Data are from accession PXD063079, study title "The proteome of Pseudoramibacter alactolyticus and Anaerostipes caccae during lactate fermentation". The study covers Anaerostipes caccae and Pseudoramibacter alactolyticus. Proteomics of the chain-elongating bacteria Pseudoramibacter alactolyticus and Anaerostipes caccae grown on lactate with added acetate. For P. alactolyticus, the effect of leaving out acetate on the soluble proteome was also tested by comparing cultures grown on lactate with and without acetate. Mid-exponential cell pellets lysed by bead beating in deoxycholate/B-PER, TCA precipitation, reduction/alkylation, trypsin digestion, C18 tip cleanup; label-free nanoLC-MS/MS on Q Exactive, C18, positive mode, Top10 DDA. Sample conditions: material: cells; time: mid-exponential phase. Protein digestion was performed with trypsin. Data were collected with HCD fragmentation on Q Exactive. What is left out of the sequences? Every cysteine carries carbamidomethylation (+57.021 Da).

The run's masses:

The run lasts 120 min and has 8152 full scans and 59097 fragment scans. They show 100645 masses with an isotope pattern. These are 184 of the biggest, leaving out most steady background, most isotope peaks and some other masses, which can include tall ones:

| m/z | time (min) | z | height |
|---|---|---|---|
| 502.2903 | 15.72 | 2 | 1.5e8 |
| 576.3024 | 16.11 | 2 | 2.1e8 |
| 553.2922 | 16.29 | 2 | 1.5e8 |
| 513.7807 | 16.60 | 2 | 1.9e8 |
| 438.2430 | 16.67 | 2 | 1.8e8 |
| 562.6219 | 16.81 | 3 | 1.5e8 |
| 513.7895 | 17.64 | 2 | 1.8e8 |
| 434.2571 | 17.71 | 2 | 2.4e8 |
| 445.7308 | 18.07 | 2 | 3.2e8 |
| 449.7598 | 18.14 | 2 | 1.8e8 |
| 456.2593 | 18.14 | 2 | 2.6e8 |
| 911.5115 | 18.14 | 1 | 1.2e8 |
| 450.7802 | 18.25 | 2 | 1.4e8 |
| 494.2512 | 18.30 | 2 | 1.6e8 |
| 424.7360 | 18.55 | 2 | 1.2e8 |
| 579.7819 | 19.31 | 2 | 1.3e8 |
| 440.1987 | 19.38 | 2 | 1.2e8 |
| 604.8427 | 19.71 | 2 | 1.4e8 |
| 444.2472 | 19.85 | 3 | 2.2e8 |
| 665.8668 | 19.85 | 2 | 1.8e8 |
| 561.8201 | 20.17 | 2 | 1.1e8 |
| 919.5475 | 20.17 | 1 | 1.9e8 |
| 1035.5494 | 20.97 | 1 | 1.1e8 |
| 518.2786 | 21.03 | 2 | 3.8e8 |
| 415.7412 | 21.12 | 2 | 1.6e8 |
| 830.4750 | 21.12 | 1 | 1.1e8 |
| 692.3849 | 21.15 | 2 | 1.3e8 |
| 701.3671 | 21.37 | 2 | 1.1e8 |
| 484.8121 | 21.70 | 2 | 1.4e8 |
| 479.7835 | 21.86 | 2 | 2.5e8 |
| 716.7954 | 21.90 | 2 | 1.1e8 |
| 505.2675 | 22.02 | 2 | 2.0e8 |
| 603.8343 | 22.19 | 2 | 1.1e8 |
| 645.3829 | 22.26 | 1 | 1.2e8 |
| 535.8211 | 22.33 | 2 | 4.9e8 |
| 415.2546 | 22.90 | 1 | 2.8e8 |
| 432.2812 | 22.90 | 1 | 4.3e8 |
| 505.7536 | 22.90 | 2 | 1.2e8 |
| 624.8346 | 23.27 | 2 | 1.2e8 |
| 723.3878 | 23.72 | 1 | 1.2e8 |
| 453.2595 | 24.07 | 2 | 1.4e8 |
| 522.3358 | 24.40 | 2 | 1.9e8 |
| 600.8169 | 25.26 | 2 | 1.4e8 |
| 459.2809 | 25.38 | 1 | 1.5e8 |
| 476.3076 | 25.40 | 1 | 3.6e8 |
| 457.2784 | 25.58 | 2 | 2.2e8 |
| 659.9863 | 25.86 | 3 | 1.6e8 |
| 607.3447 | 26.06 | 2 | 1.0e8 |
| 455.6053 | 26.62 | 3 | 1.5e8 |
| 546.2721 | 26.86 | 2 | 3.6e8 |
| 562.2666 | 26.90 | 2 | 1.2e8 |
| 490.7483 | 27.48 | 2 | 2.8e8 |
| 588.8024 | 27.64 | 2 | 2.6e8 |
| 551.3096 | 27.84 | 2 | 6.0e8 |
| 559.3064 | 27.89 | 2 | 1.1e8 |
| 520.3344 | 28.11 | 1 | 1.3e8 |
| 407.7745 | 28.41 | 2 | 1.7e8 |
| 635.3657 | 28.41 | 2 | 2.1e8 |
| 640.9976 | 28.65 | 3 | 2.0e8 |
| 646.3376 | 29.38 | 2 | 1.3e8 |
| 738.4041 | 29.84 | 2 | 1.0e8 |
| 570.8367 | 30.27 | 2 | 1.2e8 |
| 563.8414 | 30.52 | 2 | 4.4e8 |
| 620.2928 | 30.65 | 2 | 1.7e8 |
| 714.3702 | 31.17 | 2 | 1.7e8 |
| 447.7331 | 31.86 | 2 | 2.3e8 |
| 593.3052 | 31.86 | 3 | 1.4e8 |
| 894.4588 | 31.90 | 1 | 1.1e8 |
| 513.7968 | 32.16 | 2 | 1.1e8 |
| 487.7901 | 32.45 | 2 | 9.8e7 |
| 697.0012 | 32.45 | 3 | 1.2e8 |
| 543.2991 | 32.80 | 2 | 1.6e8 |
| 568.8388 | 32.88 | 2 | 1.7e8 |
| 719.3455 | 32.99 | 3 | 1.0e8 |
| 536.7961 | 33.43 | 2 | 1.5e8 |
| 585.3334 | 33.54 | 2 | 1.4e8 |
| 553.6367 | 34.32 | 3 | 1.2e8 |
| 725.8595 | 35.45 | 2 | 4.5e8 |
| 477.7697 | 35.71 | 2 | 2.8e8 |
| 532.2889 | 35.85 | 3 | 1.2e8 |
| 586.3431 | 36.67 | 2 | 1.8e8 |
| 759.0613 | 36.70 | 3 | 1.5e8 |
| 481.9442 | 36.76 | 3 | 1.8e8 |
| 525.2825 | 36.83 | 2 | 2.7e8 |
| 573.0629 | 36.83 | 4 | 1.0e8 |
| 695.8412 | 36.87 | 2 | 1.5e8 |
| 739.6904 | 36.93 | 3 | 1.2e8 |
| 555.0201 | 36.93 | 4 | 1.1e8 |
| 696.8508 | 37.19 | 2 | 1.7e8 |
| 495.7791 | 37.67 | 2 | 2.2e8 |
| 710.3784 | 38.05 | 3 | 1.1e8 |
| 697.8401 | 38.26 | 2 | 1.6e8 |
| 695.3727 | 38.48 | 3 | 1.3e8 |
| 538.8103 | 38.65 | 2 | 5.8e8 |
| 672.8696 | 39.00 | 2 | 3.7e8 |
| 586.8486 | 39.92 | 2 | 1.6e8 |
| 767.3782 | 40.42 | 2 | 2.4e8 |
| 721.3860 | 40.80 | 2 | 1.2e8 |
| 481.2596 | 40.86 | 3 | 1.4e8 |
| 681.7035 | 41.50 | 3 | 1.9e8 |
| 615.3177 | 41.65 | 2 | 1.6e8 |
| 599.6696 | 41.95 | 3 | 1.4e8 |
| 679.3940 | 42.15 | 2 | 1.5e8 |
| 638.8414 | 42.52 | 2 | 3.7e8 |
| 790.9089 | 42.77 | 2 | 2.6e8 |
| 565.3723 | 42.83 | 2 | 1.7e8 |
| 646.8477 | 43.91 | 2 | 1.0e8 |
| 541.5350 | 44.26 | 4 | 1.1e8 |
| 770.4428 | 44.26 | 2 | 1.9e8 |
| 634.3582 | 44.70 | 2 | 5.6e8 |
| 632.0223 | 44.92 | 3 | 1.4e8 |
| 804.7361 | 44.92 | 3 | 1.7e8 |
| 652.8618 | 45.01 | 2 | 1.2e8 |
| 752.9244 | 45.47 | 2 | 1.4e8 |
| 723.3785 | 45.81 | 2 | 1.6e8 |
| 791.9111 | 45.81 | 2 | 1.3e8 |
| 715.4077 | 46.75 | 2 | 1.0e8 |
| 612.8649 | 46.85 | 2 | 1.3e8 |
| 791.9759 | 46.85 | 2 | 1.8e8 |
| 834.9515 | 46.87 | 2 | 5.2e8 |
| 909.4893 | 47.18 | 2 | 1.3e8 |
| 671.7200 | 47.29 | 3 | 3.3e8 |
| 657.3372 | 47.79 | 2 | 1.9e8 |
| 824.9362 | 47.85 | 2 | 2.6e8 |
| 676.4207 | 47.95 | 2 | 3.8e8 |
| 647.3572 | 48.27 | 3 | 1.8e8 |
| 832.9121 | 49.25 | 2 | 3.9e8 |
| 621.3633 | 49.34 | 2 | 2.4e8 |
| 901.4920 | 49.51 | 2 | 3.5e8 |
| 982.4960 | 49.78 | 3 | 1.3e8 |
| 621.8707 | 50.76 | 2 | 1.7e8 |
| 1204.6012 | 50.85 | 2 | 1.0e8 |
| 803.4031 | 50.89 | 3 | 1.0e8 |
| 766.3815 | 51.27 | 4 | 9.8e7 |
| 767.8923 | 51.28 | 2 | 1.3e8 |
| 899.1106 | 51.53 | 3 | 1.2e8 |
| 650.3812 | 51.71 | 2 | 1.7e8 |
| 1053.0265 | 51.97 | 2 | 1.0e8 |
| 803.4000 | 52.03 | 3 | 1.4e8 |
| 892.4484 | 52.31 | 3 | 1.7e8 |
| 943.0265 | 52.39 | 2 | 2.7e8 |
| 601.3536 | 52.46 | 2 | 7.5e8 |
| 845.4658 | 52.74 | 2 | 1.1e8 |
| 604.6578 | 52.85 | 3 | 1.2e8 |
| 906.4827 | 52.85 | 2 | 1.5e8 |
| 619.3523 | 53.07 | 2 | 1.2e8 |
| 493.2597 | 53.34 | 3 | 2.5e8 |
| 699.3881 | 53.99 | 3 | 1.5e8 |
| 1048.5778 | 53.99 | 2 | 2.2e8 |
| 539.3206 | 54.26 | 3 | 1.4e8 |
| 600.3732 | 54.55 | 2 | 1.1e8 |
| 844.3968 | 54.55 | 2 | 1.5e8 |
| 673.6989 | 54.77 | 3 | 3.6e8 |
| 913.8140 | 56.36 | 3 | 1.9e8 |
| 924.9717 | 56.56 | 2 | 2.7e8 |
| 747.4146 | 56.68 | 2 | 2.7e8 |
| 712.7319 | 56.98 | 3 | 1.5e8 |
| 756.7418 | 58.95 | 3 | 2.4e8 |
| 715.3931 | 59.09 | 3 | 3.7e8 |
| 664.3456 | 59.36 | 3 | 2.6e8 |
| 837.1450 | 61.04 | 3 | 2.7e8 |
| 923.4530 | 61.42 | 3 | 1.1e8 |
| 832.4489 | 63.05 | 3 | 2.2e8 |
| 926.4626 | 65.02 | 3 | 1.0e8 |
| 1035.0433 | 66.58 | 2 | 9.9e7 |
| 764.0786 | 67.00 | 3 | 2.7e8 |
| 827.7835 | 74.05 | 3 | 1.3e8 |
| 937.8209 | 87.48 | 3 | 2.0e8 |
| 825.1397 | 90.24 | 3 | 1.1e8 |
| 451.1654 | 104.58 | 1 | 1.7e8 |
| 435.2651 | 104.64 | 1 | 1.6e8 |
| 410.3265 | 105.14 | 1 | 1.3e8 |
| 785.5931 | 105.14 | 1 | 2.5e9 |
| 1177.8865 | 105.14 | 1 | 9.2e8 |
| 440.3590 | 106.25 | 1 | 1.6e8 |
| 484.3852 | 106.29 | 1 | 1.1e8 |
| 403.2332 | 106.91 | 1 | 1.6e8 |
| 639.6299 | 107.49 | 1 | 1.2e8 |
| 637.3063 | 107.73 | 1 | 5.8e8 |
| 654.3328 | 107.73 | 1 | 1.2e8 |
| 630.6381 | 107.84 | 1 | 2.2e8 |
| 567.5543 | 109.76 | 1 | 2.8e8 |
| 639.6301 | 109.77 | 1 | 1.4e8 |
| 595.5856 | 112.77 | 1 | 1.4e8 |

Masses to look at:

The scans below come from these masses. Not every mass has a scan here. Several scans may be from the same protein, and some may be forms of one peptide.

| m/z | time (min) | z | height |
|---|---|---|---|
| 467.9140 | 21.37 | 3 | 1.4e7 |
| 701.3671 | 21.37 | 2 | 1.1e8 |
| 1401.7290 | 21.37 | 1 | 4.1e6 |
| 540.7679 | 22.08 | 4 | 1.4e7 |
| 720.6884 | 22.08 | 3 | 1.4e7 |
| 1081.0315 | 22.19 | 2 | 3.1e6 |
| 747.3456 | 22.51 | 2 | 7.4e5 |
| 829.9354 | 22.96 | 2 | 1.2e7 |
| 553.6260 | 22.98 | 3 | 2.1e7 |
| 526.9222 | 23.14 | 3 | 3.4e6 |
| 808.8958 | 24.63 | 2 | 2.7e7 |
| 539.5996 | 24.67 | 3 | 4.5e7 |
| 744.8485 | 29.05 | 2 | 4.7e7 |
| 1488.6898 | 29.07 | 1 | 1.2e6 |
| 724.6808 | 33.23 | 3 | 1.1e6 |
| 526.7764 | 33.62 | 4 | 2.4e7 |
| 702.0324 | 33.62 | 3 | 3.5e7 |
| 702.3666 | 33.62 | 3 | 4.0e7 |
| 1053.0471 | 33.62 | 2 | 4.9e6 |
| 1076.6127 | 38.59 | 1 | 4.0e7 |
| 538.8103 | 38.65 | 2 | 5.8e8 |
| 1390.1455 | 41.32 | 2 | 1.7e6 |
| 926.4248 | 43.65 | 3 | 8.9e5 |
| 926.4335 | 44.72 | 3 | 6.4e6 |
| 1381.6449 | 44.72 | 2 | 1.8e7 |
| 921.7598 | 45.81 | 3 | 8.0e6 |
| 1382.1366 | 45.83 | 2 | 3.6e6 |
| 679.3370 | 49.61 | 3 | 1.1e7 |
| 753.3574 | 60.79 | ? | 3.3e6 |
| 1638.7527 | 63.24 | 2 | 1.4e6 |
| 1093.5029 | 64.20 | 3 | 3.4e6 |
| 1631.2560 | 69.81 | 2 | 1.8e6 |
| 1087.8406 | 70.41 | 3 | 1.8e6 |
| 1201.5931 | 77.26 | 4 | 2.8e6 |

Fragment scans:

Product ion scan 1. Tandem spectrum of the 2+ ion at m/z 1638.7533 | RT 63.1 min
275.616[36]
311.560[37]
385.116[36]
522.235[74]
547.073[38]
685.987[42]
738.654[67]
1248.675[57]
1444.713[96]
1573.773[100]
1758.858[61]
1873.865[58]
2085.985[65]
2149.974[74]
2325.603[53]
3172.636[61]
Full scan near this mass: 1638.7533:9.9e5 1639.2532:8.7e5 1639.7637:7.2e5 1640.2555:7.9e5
Labelled peaks: 1444.713 is y13+, 1573.773 is y14+, 1758.858 is y16+, 1873.865 is y17+, 2149.974 is b20+, 2085.985 is y19-CH4SO+, 522.235 is b6-H2O+
Candidates:
1. EGQGPAWSNSLFEDNAEFGLGM[Oxidation]FTGQTTLR (60%)
2. another sequence or form (40%)
Protein: Pyruvate:ferredoxin oxidoreductase (nifJ, B0MBA7, Anaerostipes caccae), if the peptide is right

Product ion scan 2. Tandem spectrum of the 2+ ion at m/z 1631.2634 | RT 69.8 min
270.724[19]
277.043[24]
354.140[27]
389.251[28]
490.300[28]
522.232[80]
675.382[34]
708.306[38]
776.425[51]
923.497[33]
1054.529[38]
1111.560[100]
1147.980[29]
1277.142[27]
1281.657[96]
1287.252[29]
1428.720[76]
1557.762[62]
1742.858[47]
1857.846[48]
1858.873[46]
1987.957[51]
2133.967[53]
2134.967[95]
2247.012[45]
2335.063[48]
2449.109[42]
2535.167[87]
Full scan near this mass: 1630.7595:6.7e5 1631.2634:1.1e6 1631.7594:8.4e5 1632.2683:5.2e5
Labelled peaks: 389.251 is y3+, 490.300 is y4+, 675.382 is y6+, 776.425 is y7+, 923.497 is y8+, 1054.529 is y9+, 1111.560 is y10+, 1281.657 is y12+, 1428.720 is y13+, 1557.762 is y14+, 1742.858 is y16+, 1857.846 is y17+, 2133.967 is y19+, 2535.167 is y23+, 354.140 is b4-H2O+, 522.232 is b6-H2O+, 708.306 is b7-H2O+, 2134.967 is y19+ isotope
Candidates:
1. EGQGPAWSNSLFEDNAEFGLGMFTGQTTLR via the M+1 peak (90%)
Protein: Pyruvate:ferredoxin oxidoreductase (nifJ, B0MBA7, Anaerostipes caccae)

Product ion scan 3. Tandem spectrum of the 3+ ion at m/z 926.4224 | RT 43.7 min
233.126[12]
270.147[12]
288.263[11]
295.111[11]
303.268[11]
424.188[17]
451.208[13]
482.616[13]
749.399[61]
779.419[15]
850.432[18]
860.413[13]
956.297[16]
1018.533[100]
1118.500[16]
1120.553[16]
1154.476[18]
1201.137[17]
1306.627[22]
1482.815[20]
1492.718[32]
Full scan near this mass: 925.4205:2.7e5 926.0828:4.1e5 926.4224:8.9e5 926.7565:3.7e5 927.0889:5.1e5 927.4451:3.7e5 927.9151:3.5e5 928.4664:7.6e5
Labelled peaks: 749.399 is y6+, 850.432 is y7+, 1018.533 is y9+, 1306.627 is y13+, 1492.718 is y14+, 424.188 is b3+, 1154.476 is b11-H2O+
Candidates:
1. M[Oxidation]YIANATGCSSIWGGSSPATPYTVNR (60%)
2. another sequence or form (40%)
Protein: Pyruvate:ferredoxin oxidoreductase (nifJ, B0MBA7, Anaerostipes caccae), if the peptide is right

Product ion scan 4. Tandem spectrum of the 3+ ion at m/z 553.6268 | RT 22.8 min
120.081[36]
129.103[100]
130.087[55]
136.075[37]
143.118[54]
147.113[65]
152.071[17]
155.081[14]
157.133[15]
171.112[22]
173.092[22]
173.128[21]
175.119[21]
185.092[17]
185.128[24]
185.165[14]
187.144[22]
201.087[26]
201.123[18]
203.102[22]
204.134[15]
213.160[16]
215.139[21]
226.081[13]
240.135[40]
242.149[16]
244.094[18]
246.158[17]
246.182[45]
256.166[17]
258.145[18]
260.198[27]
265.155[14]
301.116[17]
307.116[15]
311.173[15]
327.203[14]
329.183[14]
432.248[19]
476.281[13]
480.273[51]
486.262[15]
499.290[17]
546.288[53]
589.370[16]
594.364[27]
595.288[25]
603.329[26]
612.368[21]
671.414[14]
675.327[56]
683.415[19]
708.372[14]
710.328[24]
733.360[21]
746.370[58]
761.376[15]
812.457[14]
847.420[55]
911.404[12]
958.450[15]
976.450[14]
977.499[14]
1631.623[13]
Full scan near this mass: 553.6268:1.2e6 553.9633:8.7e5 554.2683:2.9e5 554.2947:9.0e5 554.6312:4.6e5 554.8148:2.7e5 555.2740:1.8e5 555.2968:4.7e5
Labelled peaks: 147.113 is y1+, 246.182 is y2+, 432.248 is y4+, 546.288 is y5+, 675.327 is y6+, 746.370 is y7+, 847.420 is y8+, 976.450 is y9+, 258.145 is b2+, 499.290 is b5+, 612.368 is b6+, 683.415 is b7+, 812.457 is b8+, 129.103 is y1-H2O+, 130.087 is y1-NH3+, 958.450 is y9-H2O+, 240.135 is b2-H2O+, 594.364 is b6-H2O+, 242.149 is internal VAA, 256.166 is internal AAL, 301.116 is internal NAD, 327.203 is internal AALA
Candidates:
1. EKVAALAETAENADVK (98%)
Protein: Pyruvate:ferredoxin oxidoreductase (nifJ, B0MBA7, Anaerostipes caccae)

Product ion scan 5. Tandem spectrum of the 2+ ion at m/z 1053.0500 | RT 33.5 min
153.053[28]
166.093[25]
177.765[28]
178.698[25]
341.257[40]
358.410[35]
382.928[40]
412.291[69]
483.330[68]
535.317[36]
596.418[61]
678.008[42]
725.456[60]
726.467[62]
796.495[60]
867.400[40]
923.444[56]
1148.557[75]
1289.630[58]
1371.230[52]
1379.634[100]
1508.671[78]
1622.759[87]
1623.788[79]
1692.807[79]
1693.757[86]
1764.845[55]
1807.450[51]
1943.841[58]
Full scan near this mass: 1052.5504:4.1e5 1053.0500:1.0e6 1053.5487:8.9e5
Labelled peaks: 1148.557 is y10+, 1379.634 is y12+, 1508.671 is y13+, 1692.807 is y15+, 341.257 is b3+, 412.291 is b4+, 483.330 is b5+, 596.418 is b6+, 725.456 is b7+, 796.495 is b8+, 923.444 is y17-NH3++
Candidates:
1. KLVAALEACGCDEGKEILK via the M+1 peak (90%)
Protein: Pyruvate:ferredoxin oxidoreductase (nifJ, B0MBA7, Anaerostipes caccae)

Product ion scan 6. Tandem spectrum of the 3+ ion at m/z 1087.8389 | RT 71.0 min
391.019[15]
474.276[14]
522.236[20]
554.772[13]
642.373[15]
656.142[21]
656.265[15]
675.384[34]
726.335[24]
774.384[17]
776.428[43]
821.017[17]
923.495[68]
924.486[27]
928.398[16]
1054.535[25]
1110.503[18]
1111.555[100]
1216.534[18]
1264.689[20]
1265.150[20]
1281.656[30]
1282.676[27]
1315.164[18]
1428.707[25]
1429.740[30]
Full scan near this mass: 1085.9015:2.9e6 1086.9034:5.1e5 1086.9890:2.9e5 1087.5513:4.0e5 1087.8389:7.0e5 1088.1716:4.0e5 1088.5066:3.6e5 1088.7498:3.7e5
Labelled peaks: 675.384 is y6+, 776.428 is y7+, 923.495 is y8+, 1054.535 is y9+, 1111.555 is y10+, 1281.656 is y12+, 1428.707 is y13+, 522.236 is b6-H2O+, 1110.503 is b11-NH3+
Candidates:
1. EGQGPAWSNSLFEDNAEFGLGMFTGQTTLR via the M+1 peak (45%)
2. EGQGPAWSN[Deamidated]SLFEDNAEFGLGMFTGQTTLR (5%)
3. another sequence or form (50%)
The extra dalton could be deamidation or an isotope peak.
Protein: Pyruvate:ferredoxin oxidoreductase (nifJ, B0MBA7, Anaerostipes caccae), if the peptide is right

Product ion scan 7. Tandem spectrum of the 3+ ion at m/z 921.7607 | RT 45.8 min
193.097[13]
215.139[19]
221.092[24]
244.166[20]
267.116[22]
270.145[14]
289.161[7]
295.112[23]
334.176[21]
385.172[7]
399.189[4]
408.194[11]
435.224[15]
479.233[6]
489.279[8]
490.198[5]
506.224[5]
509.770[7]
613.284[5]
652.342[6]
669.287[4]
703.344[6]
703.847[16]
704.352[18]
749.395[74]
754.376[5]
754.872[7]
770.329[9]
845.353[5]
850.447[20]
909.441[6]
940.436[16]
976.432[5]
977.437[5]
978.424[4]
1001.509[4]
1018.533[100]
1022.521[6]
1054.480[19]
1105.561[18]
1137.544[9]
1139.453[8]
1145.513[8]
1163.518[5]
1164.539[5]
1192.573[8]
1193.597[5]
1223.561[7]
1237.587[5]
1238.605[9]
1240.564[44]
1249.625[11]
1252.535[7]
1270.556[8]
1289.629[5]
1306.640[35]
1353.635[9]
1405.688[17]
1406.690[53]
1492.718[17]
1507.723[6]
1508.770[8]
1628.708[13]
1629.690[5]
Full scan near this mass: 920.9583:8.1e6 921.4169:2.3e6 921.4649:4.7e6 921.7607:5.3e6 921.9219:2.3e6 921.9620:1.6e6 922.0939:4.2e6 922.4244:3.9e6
Labelled peaks: 289.161 is y2+, 489.279 is y4+, 652.342 is y5+, 749.395 is y6+, 850.447 is y7+, 1018.533 is y9+, 509.770 is y9++, 1105.561 is y10+, 1249.625 is y12+, 1306.640 is y13+, 1492.718 is y14+, 295.112 is b2+, 408.194 is b3+, 479.233 is b4+, 1270.556 is b12+, 1001.509 is y9-NH3+, 1139.453 is b11-H2O+, 1252.535 is b12-H2O+, 267.116 is a2+, 270.145 is internal PAT
Candidates:
1. MYIAN[Deamidated]ATGCSSIWGGSSPATPYTVNR via the M+1 peak (90%)
Protein: Pyruvate:ferredoxin oxidoreductase (nifJ, B0MBA7, Anaerostipes caccae)

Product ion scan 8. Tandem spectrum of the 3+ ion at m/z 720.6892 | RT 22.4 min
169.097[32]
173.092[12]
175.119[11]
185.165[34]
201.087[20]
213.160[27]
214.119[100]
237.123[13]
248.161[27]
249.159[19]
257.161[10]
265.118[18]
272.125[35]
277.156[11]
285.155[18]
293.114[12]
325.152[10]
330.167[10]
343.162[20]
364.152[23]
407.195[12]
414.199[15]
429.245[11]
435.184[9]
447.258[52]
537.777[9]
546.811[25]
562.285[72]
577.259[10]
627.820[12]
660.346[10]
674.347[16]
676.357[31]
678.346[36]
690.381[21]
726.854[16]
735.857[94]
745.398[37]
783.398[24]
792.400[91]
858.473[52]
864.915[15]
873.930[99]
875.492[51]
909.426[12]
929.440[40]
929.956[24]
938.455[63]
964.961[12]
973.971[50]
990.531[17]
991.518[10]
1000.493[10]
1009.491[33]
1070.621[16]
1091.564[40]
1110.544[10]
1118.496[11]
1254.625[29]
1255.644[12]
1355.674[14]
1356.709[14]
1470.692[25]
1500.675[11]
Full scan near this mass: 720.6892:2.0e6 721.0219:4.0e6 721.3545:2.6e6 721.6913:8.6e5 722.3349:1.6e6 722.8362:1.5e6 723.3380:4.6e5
Labelled peaks: 248.161 is y2+, 447.258 is y5+, 562.285 is y6+, 690.381 is y7+, 875.492 is y9+, 990.531 is y10+, 1091.564 is y11+, 1254.625 is y12+, 627.820 is y12++, 1355.674 is y13+, 678.346 is y13++, 735.857 is y14++, 792.400 is y15++, 873.930 is y16++, 938.455 is y17++, 973.971 is y18++, 1009.491 is y19++, 214.119 is b3+, 285.155 is b4+, 414.199 is b5+, 577.259 is b6+, 1470.692 is b14+, 429.245 is y5-H2O+, 858.473 is y9-NH3+, 537.777 is y11-NH3++, 726.854 is y14-H2O++, 783.398 is y15-H2O++, 864.915 is y16-H2O++, 929.440 is y17-H2O++, 929.956 is y17-NH3++, 964.961 is y18-H2O++, 1000.493 is y19-H2O++, 257.161 is a4+, 173.092 is internal AT, 201.087 is internal AE, 237.123 is internal TY-CO, 249.159 is internal YL-CO, 265.118 is internal TY, 272.125 is internal AAE, 277.156 is internal YL, 293.114 is internal EY, 330.167 is internal LDT, 343.162 is internal AAAE, 364.152 is internal AEY
Candidates:
1. AAAAEYLDTYTDGKKN[Deamidated]GAATK (99%)
Protein: Pyruvate:ferredoxin oxidoreductase (nifJ, B0MBA7, Anaerostipes caccae)

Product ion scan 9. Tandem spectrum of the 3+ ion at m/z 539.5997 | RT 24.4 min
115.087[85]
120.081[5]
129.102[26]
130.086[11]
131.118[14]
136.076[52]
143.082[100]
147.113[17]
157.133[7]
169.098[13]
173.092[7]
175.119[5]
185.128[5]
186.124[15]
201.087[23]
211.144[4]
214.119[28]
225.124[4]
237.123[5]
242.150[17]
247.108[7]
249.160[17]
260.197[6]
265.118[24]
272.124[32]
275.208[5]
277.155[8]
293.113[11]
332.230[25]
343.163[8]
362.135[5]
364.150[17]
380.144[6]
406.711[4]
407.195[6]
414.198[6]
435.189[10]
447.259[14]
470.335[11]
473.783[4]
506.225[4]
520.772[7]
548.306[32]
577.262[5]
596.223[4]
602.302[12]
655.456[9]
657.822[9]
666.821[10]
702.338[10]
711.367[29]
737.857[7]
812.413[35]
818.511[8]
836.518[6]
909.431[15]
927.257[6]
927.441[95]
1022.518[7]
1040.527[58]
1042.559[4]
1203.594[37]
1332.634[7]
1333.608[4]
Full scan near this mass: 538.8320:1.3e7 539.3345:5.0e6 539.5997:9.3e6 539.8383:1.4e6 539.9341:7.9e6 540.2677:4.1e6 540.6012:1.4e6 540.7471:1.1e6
Relative to scan 8, the neutral mass is about 543.27 Da lighter. Shared peaks include that scan's b3+, b5+ and b6+. Moved by the same mass: that scan's y7+ to 147.113 (y1+ here), y9+ to 332.230 (y3+ here), y10+ to 447.259 (y4+ here), y11+ to 548.306 (y5+ here), y12+ to 711.367 (y6+ here).
Labelled peaks: 147.113 is y1+, 275.208 is y2+, 332.230 is y3+, 447.259 is y4+, 548.306 is y5+, 711.367 is y6+, 812.413 is y7+, 406.711 is y7++, 927.441 is y8+, 1040.527 is y9+, 520.772 is y9++, 1203.594 is y10+, 602.302 is y10++, 1332.634 is y11+, 666.821 is y11++, 702.338 is y12++, 737.857 is y13++, 143.082 is b2+, 214.119 is b3+, 414.198 is b5+, 577.262 is b6+, 129.102 is y1-H2O+, 130.086 is y1-NH3+, 909.431 is y8-H2O+, 1022.518 is y9-H2O+, 657.822 is y11-H2O++, 115.087 is a2+, 186.124 is a3+, 173.092 is internal AE-CO, 201.087 is internal AE, 237.123 is internal TY-CO, 247.108 is internal TY-H2O, 249.160 is internal YL-CO, 265.118 is internal TY, 272.124 is internal AAE, 277.155 is internal YL, 293.113 is internal EY, 343.163 is internal AAAE, 362.135 is internal DTY-H2O, 364.150 is internal AEY, 380.144 is internal DTY, 435.189 is internal AAEY, 136.076 is immonium Y
Candidates:
1. AAAAEYLDTYTDGKK (99%)
Protein: Pyruvate:ferredoxin oxidoreductase (nifJ, B0MBA7, Anaerostipes caccae)

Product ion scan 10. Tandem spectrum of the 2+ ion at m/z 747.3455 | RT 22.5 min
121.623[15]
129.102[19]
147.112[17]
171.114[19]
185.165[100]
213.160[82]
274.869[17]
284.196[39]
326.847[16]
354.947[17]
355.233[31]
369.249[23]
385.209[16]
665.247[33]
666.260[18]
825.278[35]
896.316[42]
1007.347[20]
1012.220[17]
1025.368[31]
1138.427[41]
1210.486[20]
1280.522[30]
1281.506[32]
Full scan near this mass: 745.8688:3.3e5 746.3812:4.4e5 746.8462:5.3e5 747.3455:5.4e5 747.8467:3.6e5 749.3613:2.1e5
Labelled peaks: 147.112 is y1+, 665.247 is y6+, 825.278 is y7+, 896.316 is y8+, 1025.368 is y9+, 1280.522 is y12+, 213.160 is b2+, 284.196 is b3+, 355.233 is b4+, 129.102 is y1-H2O+, 1007.347 is y9-H2O+, 185.165 is a2+, 171.114 is internal VA, 385.209 is internal AALE
Candidates:
1. LVAALEACGCDEGK via the M+1 peak (99%)
Protein: Pyruvate:ferredoxin oxidoreductase (nifJ, B0MBA7, Anaerostipes caccae)

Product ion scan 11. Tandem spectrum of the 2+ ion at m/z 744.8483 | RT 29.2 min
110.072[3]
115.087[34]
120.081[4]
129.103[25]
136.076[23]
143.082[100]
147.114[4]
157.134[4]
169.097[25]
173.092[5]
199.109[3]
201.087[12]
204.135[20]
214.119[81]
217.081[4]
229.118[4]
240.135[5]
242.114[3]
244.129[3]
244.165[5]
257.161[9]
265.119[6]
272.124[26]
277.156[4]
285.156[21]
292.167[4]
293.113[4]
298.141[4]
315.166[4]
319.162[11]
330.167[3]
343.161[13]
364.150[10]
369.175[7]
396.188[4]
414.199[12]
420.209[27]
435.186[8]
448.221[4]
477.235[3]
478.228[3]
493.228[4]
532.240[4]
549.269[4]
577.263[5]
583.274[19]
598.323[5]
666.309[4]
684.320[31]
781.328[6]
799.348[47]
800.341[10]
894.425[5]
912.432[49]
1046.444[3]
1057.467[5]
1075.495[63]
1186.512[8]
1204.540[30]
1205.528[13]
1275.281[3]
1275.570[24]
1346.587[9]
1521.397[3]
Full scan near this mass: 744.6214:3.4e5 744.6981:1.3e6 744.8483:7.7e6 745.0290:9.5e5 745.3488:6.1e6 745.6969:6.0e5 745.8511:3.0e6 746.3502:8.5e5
Compared with scan 9, the neutral mass is about 128.10 Da lighter. Shared peaks include that scan's b2+, b3+, b5+, b6+ and y1+. Shifted by that mass: scan 9's y3+ to 204.135 (y2+ here), y4+ to 319.162 (y3+ here), y5+ to 420.209 (y4+ here), y6+ to 583.274 (y5+ here), y7+ to 684.320 (y6+ here).
Labelled peaks: 147.114 is y1+, 204.135 is y2+, 319.162 is y3+, 420.209 is y4+, 583.274 is y5+, 684.320 is y6+, 799.348 is y7+, 912.432 is y8+, 1075.495 is y9+, 1204.540 is y10+, 1275.570 is y11+, 143.082 is b2+, 214.119 is b3+, 285.156 is b4+, 414.199 is b5+, 577.263 is b6+, 129.103 is y1-H2O+, 666.309 is y6-H2O+, 894.425 is y8-H2O+, 396.188 is b5-H2O+, 115.087 is a2+, 257.161 is a4+, 549.269 is a6+, 173.092 is internal AE-CO, 201.087 is internal AE, 217.081 is internal DT, 229.118 is internal LD, 265.119 is internal TY, 272.124 is internal AAE, 277.156 is internal YL, 293.113 is internal EY, 330.167 is internal LDT, 343.161 is internal AAAE, 364.150 is internal AEY, 435.186 is internal AAEY, 477.235 is internal AEYL, 493.228 is internal YLDT, 136.076 is immonium Y
Candidates:
1. AAAAEYLDTYTDGK (99%)
Protein: Pyruvate:ferredoxin oxidoreductase (nifJ, B0MBA7, Anaerostipes caccae)

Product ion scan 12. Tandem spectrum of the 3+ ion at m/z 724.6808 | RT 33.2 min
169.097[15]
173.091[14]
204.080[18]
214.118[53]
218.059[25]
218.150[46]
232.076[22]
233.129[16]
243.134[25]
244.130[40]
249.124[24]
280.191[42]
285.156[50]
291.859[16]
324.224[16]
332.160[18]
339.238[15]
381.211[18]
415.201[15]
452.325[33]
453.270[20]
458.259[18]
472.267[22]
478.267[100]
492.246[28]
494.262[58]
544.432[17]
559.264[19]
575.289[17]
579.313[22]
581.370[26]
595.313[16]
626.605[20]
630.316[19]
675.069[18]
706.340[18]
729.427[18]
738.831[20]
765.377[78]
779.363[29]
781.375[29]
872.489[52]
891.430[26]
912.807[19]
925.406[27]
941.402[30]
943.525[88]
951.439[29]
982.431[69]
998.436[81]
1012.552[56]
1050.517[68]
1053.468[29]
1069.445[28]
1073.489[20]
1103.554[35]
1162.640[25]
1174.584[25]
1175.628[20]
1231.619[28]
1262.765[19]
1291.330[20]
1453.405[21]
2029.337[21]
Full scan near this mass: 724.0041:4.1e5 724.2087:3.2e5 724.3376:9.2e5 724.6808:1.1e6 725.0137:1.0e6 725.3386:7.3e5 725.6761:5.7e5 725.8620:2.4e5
Labelled peaks: 218.150 is y2+, 381.211 is y3+, 494.262 is y4+, 595.313 is y5+, 781.375 is y7+, 941.402 is y8+, 998.436 is y9+, 1069.445 is y10+, 339.238 is b3+, 452.325 is b4+, 581.370 is b5+, 872.489 is b8+, 943.525 is b9+, 472.267 is b9++, 1103.554 is b10+, 1174.584 is b11+, 1231.619 is b12+, 706.340 is y6-H2O+, 453.270 is internal PLLE
Candidates:
1. KPLLEFSGACAGCGETP[Oxidation]YAK (70%)
2. another sequence or form (30%)
Protein: Pyruvate:ferredoxin oxidoreductase (nifJ, B0MBA7, Anaerostipes caccae), if the peptide is right

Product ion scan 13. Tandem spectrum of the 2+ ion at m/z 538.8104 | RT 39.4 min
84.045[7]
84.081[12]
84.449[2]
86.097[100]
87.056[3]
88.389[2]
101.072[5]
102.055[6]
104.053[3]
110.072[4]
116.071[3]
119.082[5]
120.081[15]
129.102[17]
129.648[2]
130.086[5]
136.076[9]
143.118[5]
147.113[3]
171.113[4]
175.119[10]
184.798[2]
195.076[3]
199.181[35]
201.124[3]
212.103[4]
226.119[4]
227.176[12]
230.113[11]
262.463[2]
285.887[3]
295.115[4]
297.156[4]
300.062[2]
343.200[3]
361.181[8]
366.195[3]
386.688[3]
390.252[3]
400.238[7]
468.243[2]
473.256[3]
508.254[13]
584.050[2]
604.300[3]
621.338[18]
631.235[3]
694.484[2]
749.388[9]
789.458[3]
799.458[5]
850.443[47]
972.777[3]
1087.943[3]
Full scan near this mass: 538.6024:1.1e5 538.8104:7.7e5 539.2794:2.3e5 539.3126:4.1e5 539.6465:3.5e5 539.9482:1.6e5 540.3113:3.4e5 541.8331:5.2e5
Labelled peaks: 175.119 is y1+, 361.181 is y3+, 508.254 is y4+, 621.338 is y5+, 749.388 is y6+, 850.443 is y7+, 227.176 is b2+, 604.300 is y5-NH3+, 366.195 is y6-H2O++, 473.256 is y8-H2O++, 199.181 is a2+, 212.103 is internal TQ-H2O, 230.113 is internal TQ, 343.200 is internal ITQ, 84.045 is immonium E-H2O, 86.097 is immonium L/I, 101.072 is immonium Q, 102.055 is immonium E, 120.081 is immonium F
Candidates:
1. LITQLFGER (99%)
Protein: Pyruvate:ferredoxin oxidoreductase (nifJ, B0MBA7, Anaerostipes caccae)

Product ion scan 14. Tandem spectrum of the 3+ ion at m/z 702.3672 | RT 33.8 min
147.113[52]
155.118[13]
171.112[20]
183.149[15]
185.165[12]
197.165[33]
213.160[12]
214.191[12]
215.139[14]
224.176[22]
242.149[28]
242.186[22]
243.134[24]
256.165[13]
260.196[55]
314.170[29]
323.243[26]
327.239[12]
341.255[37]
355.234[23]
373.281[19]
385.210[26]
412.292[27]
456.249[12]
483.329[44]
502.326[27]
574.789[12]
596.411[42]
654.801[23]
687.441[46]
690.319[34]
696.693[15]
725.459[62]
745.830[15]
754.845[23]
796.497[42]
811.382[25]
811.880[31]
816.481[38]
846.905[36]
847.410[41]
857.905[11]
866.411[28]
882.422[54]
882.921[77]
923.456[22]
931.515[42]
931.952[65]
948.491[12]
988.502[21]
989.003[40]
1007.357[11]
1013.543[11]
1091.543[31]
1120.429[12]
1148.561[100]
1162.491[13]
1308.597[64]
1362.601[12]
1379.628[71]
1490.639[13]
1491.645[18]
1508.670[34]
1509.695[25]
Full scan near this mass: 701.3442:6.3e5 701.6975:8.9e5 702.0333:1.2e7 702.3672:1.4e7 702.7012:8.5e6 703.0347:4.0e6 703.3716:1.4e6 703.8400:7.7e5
Labelled peaks: 147.113 is y1+, 260.196 is y2+, 373.281 is y3+, 502.326 is y4+, 687.441 is y6+, 816.481 is y7+, 931.515 is y8+, 1091.543 is y9+, 1148.561 is y10+, 574.789 is y10++, 1308.597 is y11+, 654.801 is y11++, 1379.628 is y12+, 690.319 is y12++, 1508.670 is y13+, 754.845 is y13++, 811.382 is y14++, 846.905 is y15++, 882.422 is y16++, 931.952 is y17++, 988.502 is y18++, 242.186 is b2+, 341.255 is b3+, 412.292 is b4+, 483.329 is b5+, 596.411 is b6+, 725.459 is b7+, 796.497 is b8+, 1013.543 is b10+, 866.411 is b16++, 1362.601 is y12-NH3+, 1490.639 is y13-H2O+, 1491.645 is y13-NH3+, 745.830 is y13-H2O++, 923.456 is y17-NH3++, 224.176 is b2-H2O+, 323.243 is b3-H2O+, 857.905 is b16-NH3++, 214.191 is a2+, 171.112 is internal VA, 185.165 is internal LV-CO, 213.160 is internal LV, 215.139 is internal LE-CO, 242.149 is internal VAA, 243.134 is internal LE, 256.165 is internal AAL, 314.170 is internal ALE, 355.234 is internal LVAA, 385.210 is internal AALE, 811.880 is y14++ isotope, 847.410 is y15++ isotope, 882.921 is y16++ isotope, 989.003 is y18++ isotope
Candidates:
1. KLVAALEACGCDEGKEILK via the M+1 peak (99%)
Protein: Pyruvate:ferredoxin oxidoreductase (nifJ, B0MBA7, Anaerostipes caccae)

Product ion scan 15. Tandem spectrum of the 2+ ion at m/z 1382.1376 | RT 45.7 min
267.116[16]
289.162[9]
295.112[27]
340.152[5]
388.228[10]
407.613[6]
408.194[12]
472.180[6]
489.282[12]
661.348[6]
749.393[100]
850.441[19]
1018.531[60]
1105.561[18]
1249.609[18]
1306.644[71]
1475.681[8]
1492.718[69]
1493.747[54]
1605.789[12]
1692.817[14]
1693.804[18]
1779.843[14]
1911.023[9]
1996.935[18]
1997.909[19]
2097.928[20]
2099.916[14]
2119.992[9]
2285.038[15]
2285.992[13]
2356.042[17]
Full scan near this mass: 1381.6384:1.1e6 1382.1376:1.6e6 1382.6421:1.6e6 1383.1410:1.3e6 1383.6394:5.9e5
Labelled peaks: 289.162 is y2+, 388.228 is y3+, 489.282 is y4+, 749.393 is y6+, 850.441 is y7+, 1018.531 is y9+, 1105.561 is y10+, 1249.609 is y12+, 1306.644 is y13+, 1492.718 is y14+, 1605.789 is y15+, 1692.817 is y16+, 1779.843 is y17+, 1996.935 is y19+, 2097.928 is y20+, 295.112 is b2+, 408.194 is b3+, 1475.681 is y14-NH3+, 267.116 is a2+
Candidates:
1. MYIAN[Deamidated]ATGCSSIWGGSSPATPYTVNR via the M+1 peak (75%)
2. MYIANATGCSSIWGGSSPATPYTVNR via the M+2 peak (10%)
The extra dalton could be deamidation or an isotope peak.
Protein: Pyruvate:ferredoxin oxidoreductase (nifJ, B0MBA7, Anaerostipes caccae)

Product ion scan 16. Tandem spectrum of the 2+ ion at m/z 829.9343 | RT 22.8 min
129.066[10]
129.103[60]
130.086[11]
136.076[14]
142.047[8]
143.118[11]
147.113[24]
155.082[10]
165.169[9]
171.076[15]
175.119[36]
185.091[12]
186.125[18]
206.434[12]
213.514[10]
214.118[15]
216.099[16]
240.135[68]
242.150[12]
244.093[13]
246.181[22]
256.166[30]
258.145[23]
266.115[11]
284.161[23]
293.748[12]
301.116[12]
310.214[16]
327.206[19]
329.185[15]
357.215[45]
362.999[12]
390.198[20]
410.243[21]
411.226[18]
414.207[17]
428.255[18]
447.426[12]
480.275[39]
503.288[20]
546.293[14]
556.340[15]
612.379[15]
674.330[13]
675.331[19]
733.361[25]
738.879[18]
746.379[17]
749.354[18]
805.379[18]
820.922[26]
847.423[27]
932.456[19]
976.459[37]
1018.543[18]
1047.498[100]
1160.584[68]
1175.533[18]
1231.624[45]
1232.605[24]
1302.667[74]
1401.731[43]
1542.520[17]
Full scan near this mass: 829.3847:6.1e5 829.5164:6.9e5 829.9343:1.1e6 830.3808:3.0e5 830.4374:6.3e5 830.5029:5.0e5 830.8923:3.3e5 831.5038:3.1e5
Same neutral mass as scan 4, in a different charge state and at about the same time. Recurring here: that scan's b6+, y1+, y2+, y5+, y6+, y7+, y8+ and y9+.
Labelled peaks: 147.113 is y1+, 246.181 is y2+, 546.293 is y5+, 675.331 is y6+, 746.379 is y7+, 847.423 is y8+, 976.459 is y9+, 1047.498 is y10+, 1160.584 is y11+, 1231.624 is y12+, 1302.667 is y13+, 1401.731 is y14+, 258.145 is b2+, 357.215 is b3+, 428.255 is b4+, 612.379 is b6+, 129.103 is y1-H2O+, 130.086 is y1-NH3+, 240.135 is b2-H2O+, 410.243 is b4-H2O+, 411.226 is b4-NH3+, 820.922 is precursor-H2O++, 216.099 is internal EN-CO, 242.150 is internal VAA, 244.093 is internal EN, 256.166 is internal AAL, 301.116 is internal NAD, 327.206 is internal AALA
Candidates:
1. EKVAALAETAENADVK (99%)
Protein: Pyruvate:ferredoxin oxidoreductase (nifJ, B0MBA7, Anaerostipes caccae)

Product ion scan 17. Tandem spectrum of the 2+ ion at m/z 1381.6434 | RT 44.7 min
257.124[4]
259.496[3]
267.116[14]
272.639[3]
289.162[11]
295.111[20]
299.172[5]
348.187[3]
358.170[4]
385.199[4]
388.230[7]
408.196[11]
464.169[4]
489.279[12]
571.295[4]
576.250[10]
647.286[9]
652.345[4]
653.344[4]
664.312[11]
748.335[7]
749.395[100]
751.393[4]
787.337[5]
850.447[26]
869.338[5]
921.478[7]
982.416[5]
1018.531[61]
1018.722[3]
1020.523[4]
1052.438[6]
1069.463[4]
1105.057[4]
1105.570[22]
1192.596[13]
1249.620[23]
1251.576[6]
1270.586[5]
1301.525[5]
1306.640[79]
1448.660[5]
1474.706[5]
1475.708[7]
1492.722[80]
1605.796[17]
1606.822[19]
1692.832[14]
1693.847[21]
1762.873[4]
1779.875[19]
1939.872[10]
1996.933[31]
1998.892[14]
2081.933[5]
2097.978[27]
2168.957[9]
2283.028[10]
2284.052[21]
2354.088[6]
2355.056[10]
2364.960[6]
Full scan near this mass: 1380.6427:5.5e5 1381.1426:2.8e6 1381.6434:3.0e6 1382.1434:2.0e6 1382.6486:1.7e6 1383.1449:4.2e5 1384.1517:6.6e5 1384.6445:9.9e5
Labelled peaks: 289.162 is y2+, 388.230 is y3+, 489.279 is y4+, 652.345 is y5+, 749.395 is y6+, 850.447 is y7+, 921.478 is y8+, 1018.531 is y9+, 1105.570 is y10+, 1192.596 is y11+, 1249.620 is y12+, 1306.640 is y13+, 1492.722 is y14+, 1605.796 is y15+, 1692.832 is y16+, 1779.875 is y17+, 1939.872 is y18+, 1996.933 is y19+, 2097.978 is y20+, 2283.028 is y22+, 2354.088 is y23+, 295.111 is b2+, 408.196 is b3+, 664.312 is b6+, 982.416 is b9+, 1069.463 is b10+, 1474.706 is y14-H2O+, 1475.708 is y14-NH3+, 576.250 is b5-NH3+, 647.286 is b6-NH3+, 748.335 is b7-NH3+, 267.116 is a2+, 257.124 is internal ANA, 299.172 is internal IAN, 358.170 is internal ANAT, 653.344 is y5+ isotope, 1693.847 is y16+ isotope
Candidates:
1. MYIANATGCSSIWGGSSPATPYTVNR via the M+1 peak (99%)
Protein: Pyruvate:ferredoxin oxidoreductase (nifJ, B0MBA7, Anaerostipes caccae)

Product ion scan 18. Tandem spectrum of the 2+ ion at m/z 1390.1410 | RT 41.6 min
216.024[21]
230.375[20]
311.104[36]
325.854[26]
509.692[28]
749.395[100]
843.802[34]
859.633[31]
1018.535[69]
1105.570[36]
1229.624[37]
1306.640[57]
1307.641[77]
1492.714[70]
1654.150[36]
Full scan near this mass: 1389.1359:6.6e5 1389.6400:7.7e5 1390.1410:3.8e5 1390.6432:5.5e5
Labelled peaks: 749.395 is y6+, 1018.535 is y9+, 1105.570 is y10+, 1306.640 is y13+, 1492.714 is y14+, 311.104 is b2+, 1307.641 is y13+ isotope
Candidates:
1. M[Oxidation]YIANATGCSSIWGGSSPATPYTVNR via the M+2 peak (55%)
2. another sequence or form (45%)
Protein: Pyruvate:ferredoxin oxidoreductase (nifJ, B0MBA7, Anaerostipes caccae), if the peptide is right

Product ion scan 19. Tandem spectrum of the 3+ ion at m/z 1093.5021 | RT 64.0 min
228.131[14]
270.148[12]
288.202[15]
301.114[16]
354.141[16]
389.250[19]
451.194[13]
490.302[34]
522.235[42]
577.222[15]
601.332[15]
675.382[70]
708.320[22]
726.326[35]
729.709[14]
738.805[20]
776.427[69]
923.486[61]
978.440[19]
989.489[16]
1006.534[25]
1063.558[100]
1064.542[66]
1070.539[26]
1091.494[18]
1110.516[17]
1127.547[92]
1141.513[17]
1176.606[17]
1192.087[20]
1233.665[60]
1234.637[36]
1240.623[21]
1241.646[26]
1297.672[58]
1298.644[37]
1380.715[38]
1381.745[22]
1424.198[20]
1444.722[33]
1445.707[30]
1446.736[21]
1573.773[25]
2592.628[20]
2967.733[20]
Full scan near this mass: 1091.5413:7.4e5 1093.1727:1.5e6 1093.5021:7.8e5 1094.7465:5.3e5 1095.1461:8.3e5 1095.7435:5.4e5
Labelled peaks: 288.202 is y2+, 389.250 is y3+, 490.302 is y4+, 675.382 is y6+, 776.427 is y7+, 923.486 is y8+, 1070.539 is y9+, 1127.547 is y10+, 1240.623 is y11+, 1297.672 is y12+, 1444.722 is y13+, 1573.773 is y14+, 726.326 is b7+, 601.332 is y5-NH3+, 1006.534 is y9-CH4SO+, 1063.558 is y10-CH4SO+, 1110.516 is y10-NH3+, 1233.665 is y12-CH4SO+, 354.141 is b4-H2O+, 451.194 is b5-H2O+, 522.235 is b6-H2O+, 708.320 is b7-H2O+, 301.114 is internal DNA
Candidates:
1. EGQGPAWSN[Deamidated]SLFEDNAEFGLGM[Oxidation]FTGQTTLR via the M+1 peak (40%)
2. EGQGPAWSNSLFEDN[Deamidated]AEFGLGM[Oxidation]FTGQTTLR via the M+1 peak (25%)
3. EGQGPAWSNSLFEDNAEFGLGM[Oxidation]FTGQTTLR via the M+2 peak (25%)
The extra dalton could be deamidation or an isotope peak.
Protein: Pyruvate:ferredoxin oxidoreductase (nifJ, B0MBA7, Anaerostipes caccae)

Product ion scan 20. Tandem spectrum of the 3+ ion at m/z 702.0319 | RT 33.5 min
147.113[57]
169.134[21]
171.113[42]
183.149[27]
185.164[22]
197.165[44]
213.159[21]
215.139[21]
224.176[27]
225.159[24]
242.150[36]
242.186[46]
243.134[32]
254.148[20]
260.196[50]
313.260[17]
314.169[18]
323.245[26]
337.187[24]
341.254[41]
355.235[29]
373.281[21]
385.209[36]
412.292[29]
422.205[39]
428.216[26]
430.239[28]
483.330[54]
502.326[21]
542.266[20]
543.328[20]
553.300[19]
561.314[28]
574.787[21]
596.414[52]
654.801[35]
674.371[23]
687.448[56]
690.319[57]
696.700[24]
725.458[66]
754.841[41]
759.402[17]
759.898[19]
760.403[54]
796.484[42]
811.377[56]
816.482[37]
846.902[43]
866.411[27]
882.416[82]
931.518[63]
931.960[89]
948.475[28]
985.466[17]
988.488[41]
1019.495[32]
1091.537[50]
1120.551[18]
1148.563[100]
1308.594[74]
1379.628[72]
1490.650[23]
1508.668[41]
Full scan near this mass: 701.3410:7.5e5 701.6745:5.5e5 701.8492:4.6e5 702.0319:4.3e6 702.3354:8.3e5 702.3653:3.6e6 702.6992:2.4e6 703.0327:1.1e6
Labelled peaks: 147.113 is y1+, 260.196 is y2+, 373.281 is y3+, 502.326 is y4+, 687.448 is y6+, 816.482 is y7+, 931.518 is y8+, 1091.537 is y9+, 1148.563 is y10+, 574.787 is y10++, 1308.594 is y11+, 654.801 is y11++, 1379.628 is y12+, 690.319 is y12++, 1508.668 is y13+, 754.841 is y13++, 811.377 is y14++, 846.902 is y15++, 882.416 is y16++, 931.960 is y17++, 988.488 is y18++, 242.186 is b2+, 341.254 is b3+, 412.292 is b4+, 483.330 is b5+, 596.414 is b6+, 725.458 is b7+, 796.484 is b8+, 866.411 is b16++, 1490.650 is y13-H2O+, 224.176 is b2-H2O+, 225.159 is b2-NH3+, 323.245 is b3-H2O+, 313.260 is a3+, 171.113 is internal VA, 185.164 is internal LV-CO, 213.159 is internal LV, 215.139 is internal LE-CO, 242.150 is internal VAA, 243.134 is internal LE, 314.169 is internal ALE, 355.235 is internal LVAA, 385.209 is internal AALE
Candidates:
1. KLVAALEACGCDEGKEILK (99%)
Protein: Pyruvate:ferredoxin oxidoreductase (nifJ, B0MBA7, Anaerostipes caccae)

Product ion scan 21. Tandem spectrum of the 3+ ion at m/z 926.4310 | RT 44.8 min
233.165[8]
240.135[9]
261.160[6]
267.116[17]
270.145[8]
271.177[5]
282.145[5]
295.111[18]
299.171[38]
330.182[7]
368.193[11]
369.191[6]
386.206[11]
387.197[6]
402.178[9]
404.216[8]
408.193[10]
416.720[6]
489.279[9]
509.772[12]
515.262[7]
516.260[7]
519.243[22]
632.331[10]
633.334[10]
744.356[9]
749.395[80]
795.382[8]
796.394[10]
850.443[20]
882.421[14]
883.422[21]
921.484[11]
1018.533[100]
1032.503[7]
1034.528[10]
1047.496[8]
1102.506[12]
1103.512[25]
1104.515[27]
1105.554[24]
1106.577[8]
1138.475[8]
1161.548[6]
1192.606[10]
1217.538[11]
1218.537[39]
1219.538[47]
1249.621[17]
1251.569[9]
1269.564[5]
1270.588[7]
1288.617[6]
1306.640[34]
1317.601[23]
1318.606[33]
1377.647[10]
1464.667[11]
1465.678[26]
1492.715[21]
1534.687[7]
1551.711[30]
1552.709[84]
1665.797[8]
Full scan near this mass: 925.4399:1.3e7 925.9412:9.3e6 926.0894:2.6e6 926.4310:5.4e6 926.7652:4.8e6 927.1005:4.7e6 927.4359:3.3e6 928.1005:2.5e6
Labelled peaks: 489.279 is y4+, 749.395 is y6+, 850.443 is y7+, 921.484 is y8+, 1018.533 is y9+, 509.772 is y9++, 1105.554 is y10+, 1192.606 is y11+, 1249.621 is y12+, 1306.640 is y13+, 295.111 is b2+, 408.193 is b3+, 1269.564 is b12+, 416.720 is y7-H2O++, 1288.617 is y13-H2O+, 1138.475 is b11-H2O+, 267.116 is a2+, 270.145 is internal PAT, 299.171 is internal IAN
Candidates:
1. MYIANATGCSSIW[Oxidation]GGSSPATPYTVNR (85%)
2. M[Oxidation]YIANATGCSSIWGGSSPATPYTVNR (5%)
Same sequence; the site is what is uncertain.
Protein: Pyruvate:ferredoxin oxidoreductase (nifJ, B0MBA7, Anaerostipes caccae)

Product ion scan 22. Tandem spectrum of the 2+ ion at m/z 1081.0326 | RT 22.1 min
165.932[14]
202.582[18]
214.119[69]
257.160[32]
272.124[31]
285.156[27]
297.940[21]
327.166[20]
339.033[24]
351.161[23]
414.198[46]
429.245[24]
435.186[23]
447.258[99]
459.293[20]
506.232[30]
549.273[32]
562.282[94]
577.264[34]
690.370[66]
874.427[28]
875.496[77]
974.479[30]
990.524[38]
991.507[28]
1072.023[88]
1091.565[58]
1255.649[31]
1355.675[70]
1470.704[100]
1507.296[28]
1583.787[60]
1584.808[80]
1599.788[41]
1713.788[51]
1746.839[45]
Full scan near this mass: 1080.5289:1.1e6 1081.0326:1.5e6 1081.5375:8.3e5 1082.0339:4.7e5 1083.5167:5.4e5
Labelled peaks: 447.258 is y5+, 562.282 is y6+, 690.370 is y7+, 875.496 is y9+, 990.524 is y10+, 1091.565 is y11+, 1355.675 is y13+, 1583.787 is y15+, 1746.839 is y16+, 214.119 is b3+, 285.156 is b4+, 414.198 is b5+, 577.264 is b6+, 1470.704 is b14+, 1713.788 is b16+, 429.245 is y5-H2O+, 257.160 is a4+, 1072.023 is precursor-NH3++, 272.124 is internal AAE, 435.186 is internal AAEY
Candidates:
1. AAAAEYLDTYTDGKKN[Deamidated]GAATK via the M+1 peak (85%)
2. another sequence or form (15%)
Protein: Pyruvate:ferredoxin oxidoreductase (nifJ, B0MBA7, Anaerostipes caccae)

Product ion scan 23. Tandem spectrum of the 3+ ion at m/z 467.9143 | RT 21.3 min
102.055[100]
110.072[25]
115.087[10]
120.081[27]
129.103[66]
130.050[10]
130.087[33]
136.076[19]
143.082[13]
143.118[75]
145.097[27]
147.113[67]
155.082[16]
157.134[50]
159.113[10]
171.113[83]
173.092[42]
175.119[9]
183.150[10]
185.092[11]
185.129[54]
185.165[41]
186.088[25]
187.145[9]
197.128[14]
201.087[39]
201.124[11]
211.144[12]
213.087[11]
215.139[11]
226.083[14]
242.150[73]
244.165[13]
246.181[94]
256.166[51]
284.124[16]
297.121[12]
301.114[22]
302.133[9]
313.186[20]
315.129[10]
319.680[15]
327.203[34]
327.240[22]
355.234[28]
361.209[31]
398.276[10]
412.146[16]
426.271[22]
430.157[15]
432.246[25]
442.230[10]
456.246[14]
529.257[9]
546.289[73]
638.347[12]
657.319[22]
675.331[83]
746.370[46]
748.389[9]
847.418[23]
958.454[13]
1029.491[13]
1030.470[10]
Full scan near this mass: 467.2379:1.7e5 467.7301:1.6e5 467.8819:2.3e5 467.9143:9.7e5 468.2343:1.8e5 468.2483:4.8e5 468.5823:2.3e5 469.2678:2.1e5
Against scan 16, the neutral mass is about 257.13 Da lighter. Shared peaks include scan 16's y1+, y2+, y5+, y6+, y7+ and y8+.
Labelled peaks: 147.113 is y1+, 246.181 is y2+, 361.209 is y3+, 432.246 is y4+, 546.289 is y5+, 675.331 is y6+, 746.370 is y7+, 847.418 is y8+, 171.113 is b2+, 242.150 is b3+, 355.234 is b4+, 426.271 is b5+, 129.103 is y1-H2O+, 130.087 is y1-NH3+, 529.257 is y5-NH3+, 657.319 is y6-H2O+, 958.454 is y9-H2O+, 1029.491 is y10-H2O+, 1030.470 is y10-NH3+, 638.347 is b7-H2O+, 143.118 is a2+, 327.240 is a4+, 398.276 is a5+, 115.087 is internal AA-CO, 143.082 is internal AA, 145.097 is internal TA-CO, 155.082 is internal TA-H2O, 157.134 is internal AL-CO, 173.092 is internal TA, 185.129 is internal AL, 186.088 is internal NA, 201.087 is internal AE, 256.166 is internal AAL, 284.124 is internal AET-H2O, 297.121 is internal AEN-H2O, 301.114 is internal NAD, 302.133 is internal AET, 315.129 is internal AEN, 327.203 is internal AALA, 430.157 is internal ENAD, 102.055 is immonium E
Candidates:
1. VAALAETAENADVK (99%)
Protein: Pyruvate:ferredoxin oxidoreductase (nifJ, B0MBA7, Anaerostipes caccae)

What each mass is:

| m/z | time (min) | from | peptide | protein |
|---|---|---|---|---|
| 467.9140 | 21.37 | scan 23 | VAALAETAENADVK | nifJ |
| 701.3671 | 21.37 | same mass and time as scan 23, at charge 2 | VAALAETAENADVK | nifJ |
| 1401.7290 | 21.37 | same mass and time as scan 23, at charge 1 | VAALAETAENADVK | nifJ |
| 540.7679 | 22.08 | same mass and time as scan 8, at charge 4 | AAAAEYLDTYTDGKKN[Deamidated]GAATK | nifJ |
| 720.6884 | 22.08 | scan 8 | AAAAEYLDTYTDGKKN[Deamidated]GAATK | nifJ |
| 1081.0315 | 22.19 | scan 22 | AAAAEYLDTYTDGKKN[Deamidated]GAATK via the M+1 peak | nifJ |
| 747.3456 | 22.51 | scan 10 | LVAALEACGCDEGK via the M+1 peak | nifJ |
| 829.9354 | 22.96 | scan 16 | EKVAALAETAENADVK | nifJ |
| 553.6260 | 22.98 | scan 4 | EKVAALAETAENADVK | nifJ |
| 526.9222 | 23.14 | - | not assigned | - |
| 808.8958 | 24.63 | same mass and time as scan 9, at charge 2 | AAAAEYLDTYTDGKK | nifJ |
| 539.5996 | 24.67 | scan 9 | AAAAEYLDTYTDGKK | nifJ |
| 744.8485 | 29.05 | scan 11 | AAAAEYLDTYTDGK | nifJ |
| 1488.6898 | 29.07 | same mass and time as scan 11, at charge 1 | AAAAEYLDTYTDGK | nifJ |
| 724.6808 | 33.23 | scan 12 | KPLLEFSGACAGCGETP[Oxidation]YAK (uncertain) | nifJ, if the peptide is right |
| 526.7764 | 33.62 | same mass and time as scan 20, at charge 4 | KLVAALEACGCDEGKEILK | nifJ |
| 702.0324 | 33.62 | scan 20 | KLVAALEACGCDEGKEILK | nifJ |
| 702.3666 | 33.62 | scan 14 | KLVAALEACGCDEGKEILK via the M+1 peak | nifJ |
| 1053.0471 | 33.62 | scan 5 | KLVAALEACGCDEGKEILK via the M+1 peak | nifJ |
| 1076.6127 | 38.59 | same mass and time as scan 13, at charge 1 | LITQLFGER | nifJ |
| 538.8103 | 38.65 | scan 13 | LITQLFGER | nifJ |
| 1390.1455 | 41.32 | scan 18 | M[Oxidation]YIANATGCSSIWGGSSPATPYTVNR via the M+2 peak (uncertain) | nifJ, if the peptide is right |
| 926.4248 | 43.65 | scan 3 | M[Oxidation]YIANATGCSSIWGGSSPATPYTVNR (uncertain) | nifJ, if the peptide is right |
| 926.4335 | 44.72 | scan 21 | MYIANATGCSSIW[Oxidation]GGSSPATPYTVNR (site uncertain) | nifJ |
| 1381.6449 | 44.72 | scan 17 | MYIANATGCSSIWGGSSPATPYTVNR via the M+1 peak | nifJ |
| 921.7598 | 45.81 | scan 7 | MYIAN[Deamidated]ATGCSSIWGGSSPATPYTVNR via the M+1 peak | nifJ |
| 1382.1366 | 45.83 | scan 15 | MYIAN[Deamidated]ATGCSSIWGGSSPATPYTVNR via the M+1 peak (uncertain) | nifJ |
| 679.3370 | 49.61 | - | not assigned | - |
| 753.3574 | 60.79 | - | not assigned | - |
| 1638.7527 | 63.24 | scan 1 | EGQGPAWSNSLFEDNAEFGLGM[Oxidation]FTGQTTLR (uncertain) | nifJ, if the peptide is right |
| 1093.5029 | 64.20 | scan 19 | EGQGPAWSN[Deamidated]SLFEDNAEFGLGM[Oxidation]FTGQTTLR via the M+1 peak (uncertain) | nifJ |
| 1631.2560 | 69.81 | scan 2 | EGQGPAWSNSLFEDNAEFGLGMFTGQTTLR via the M+1 peak | nifJ |
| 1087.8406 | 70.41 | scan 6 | EGQGPAWSNSLFEDNAEFGLGMFTGQTTLR via the M+1 peak (only a guess) | nifJ, if the peptide is right |
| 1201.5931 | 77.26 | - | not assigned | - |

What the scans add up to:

- Scans 2, 4, 5, 7, 8, 9, 10, 11, 13, 14, 15, 16, 17, 19, 20, 21, 22 and 23: 10 peptides of Pyruvate:ferredoxin oxidoreductase (nifJ, B0MBA7, Anaerostipes caccae). These scans cover residues 828-892 and 897-952 of its 1174 residues. Scans 1, 3, 6, 12 and 18 may belong here too.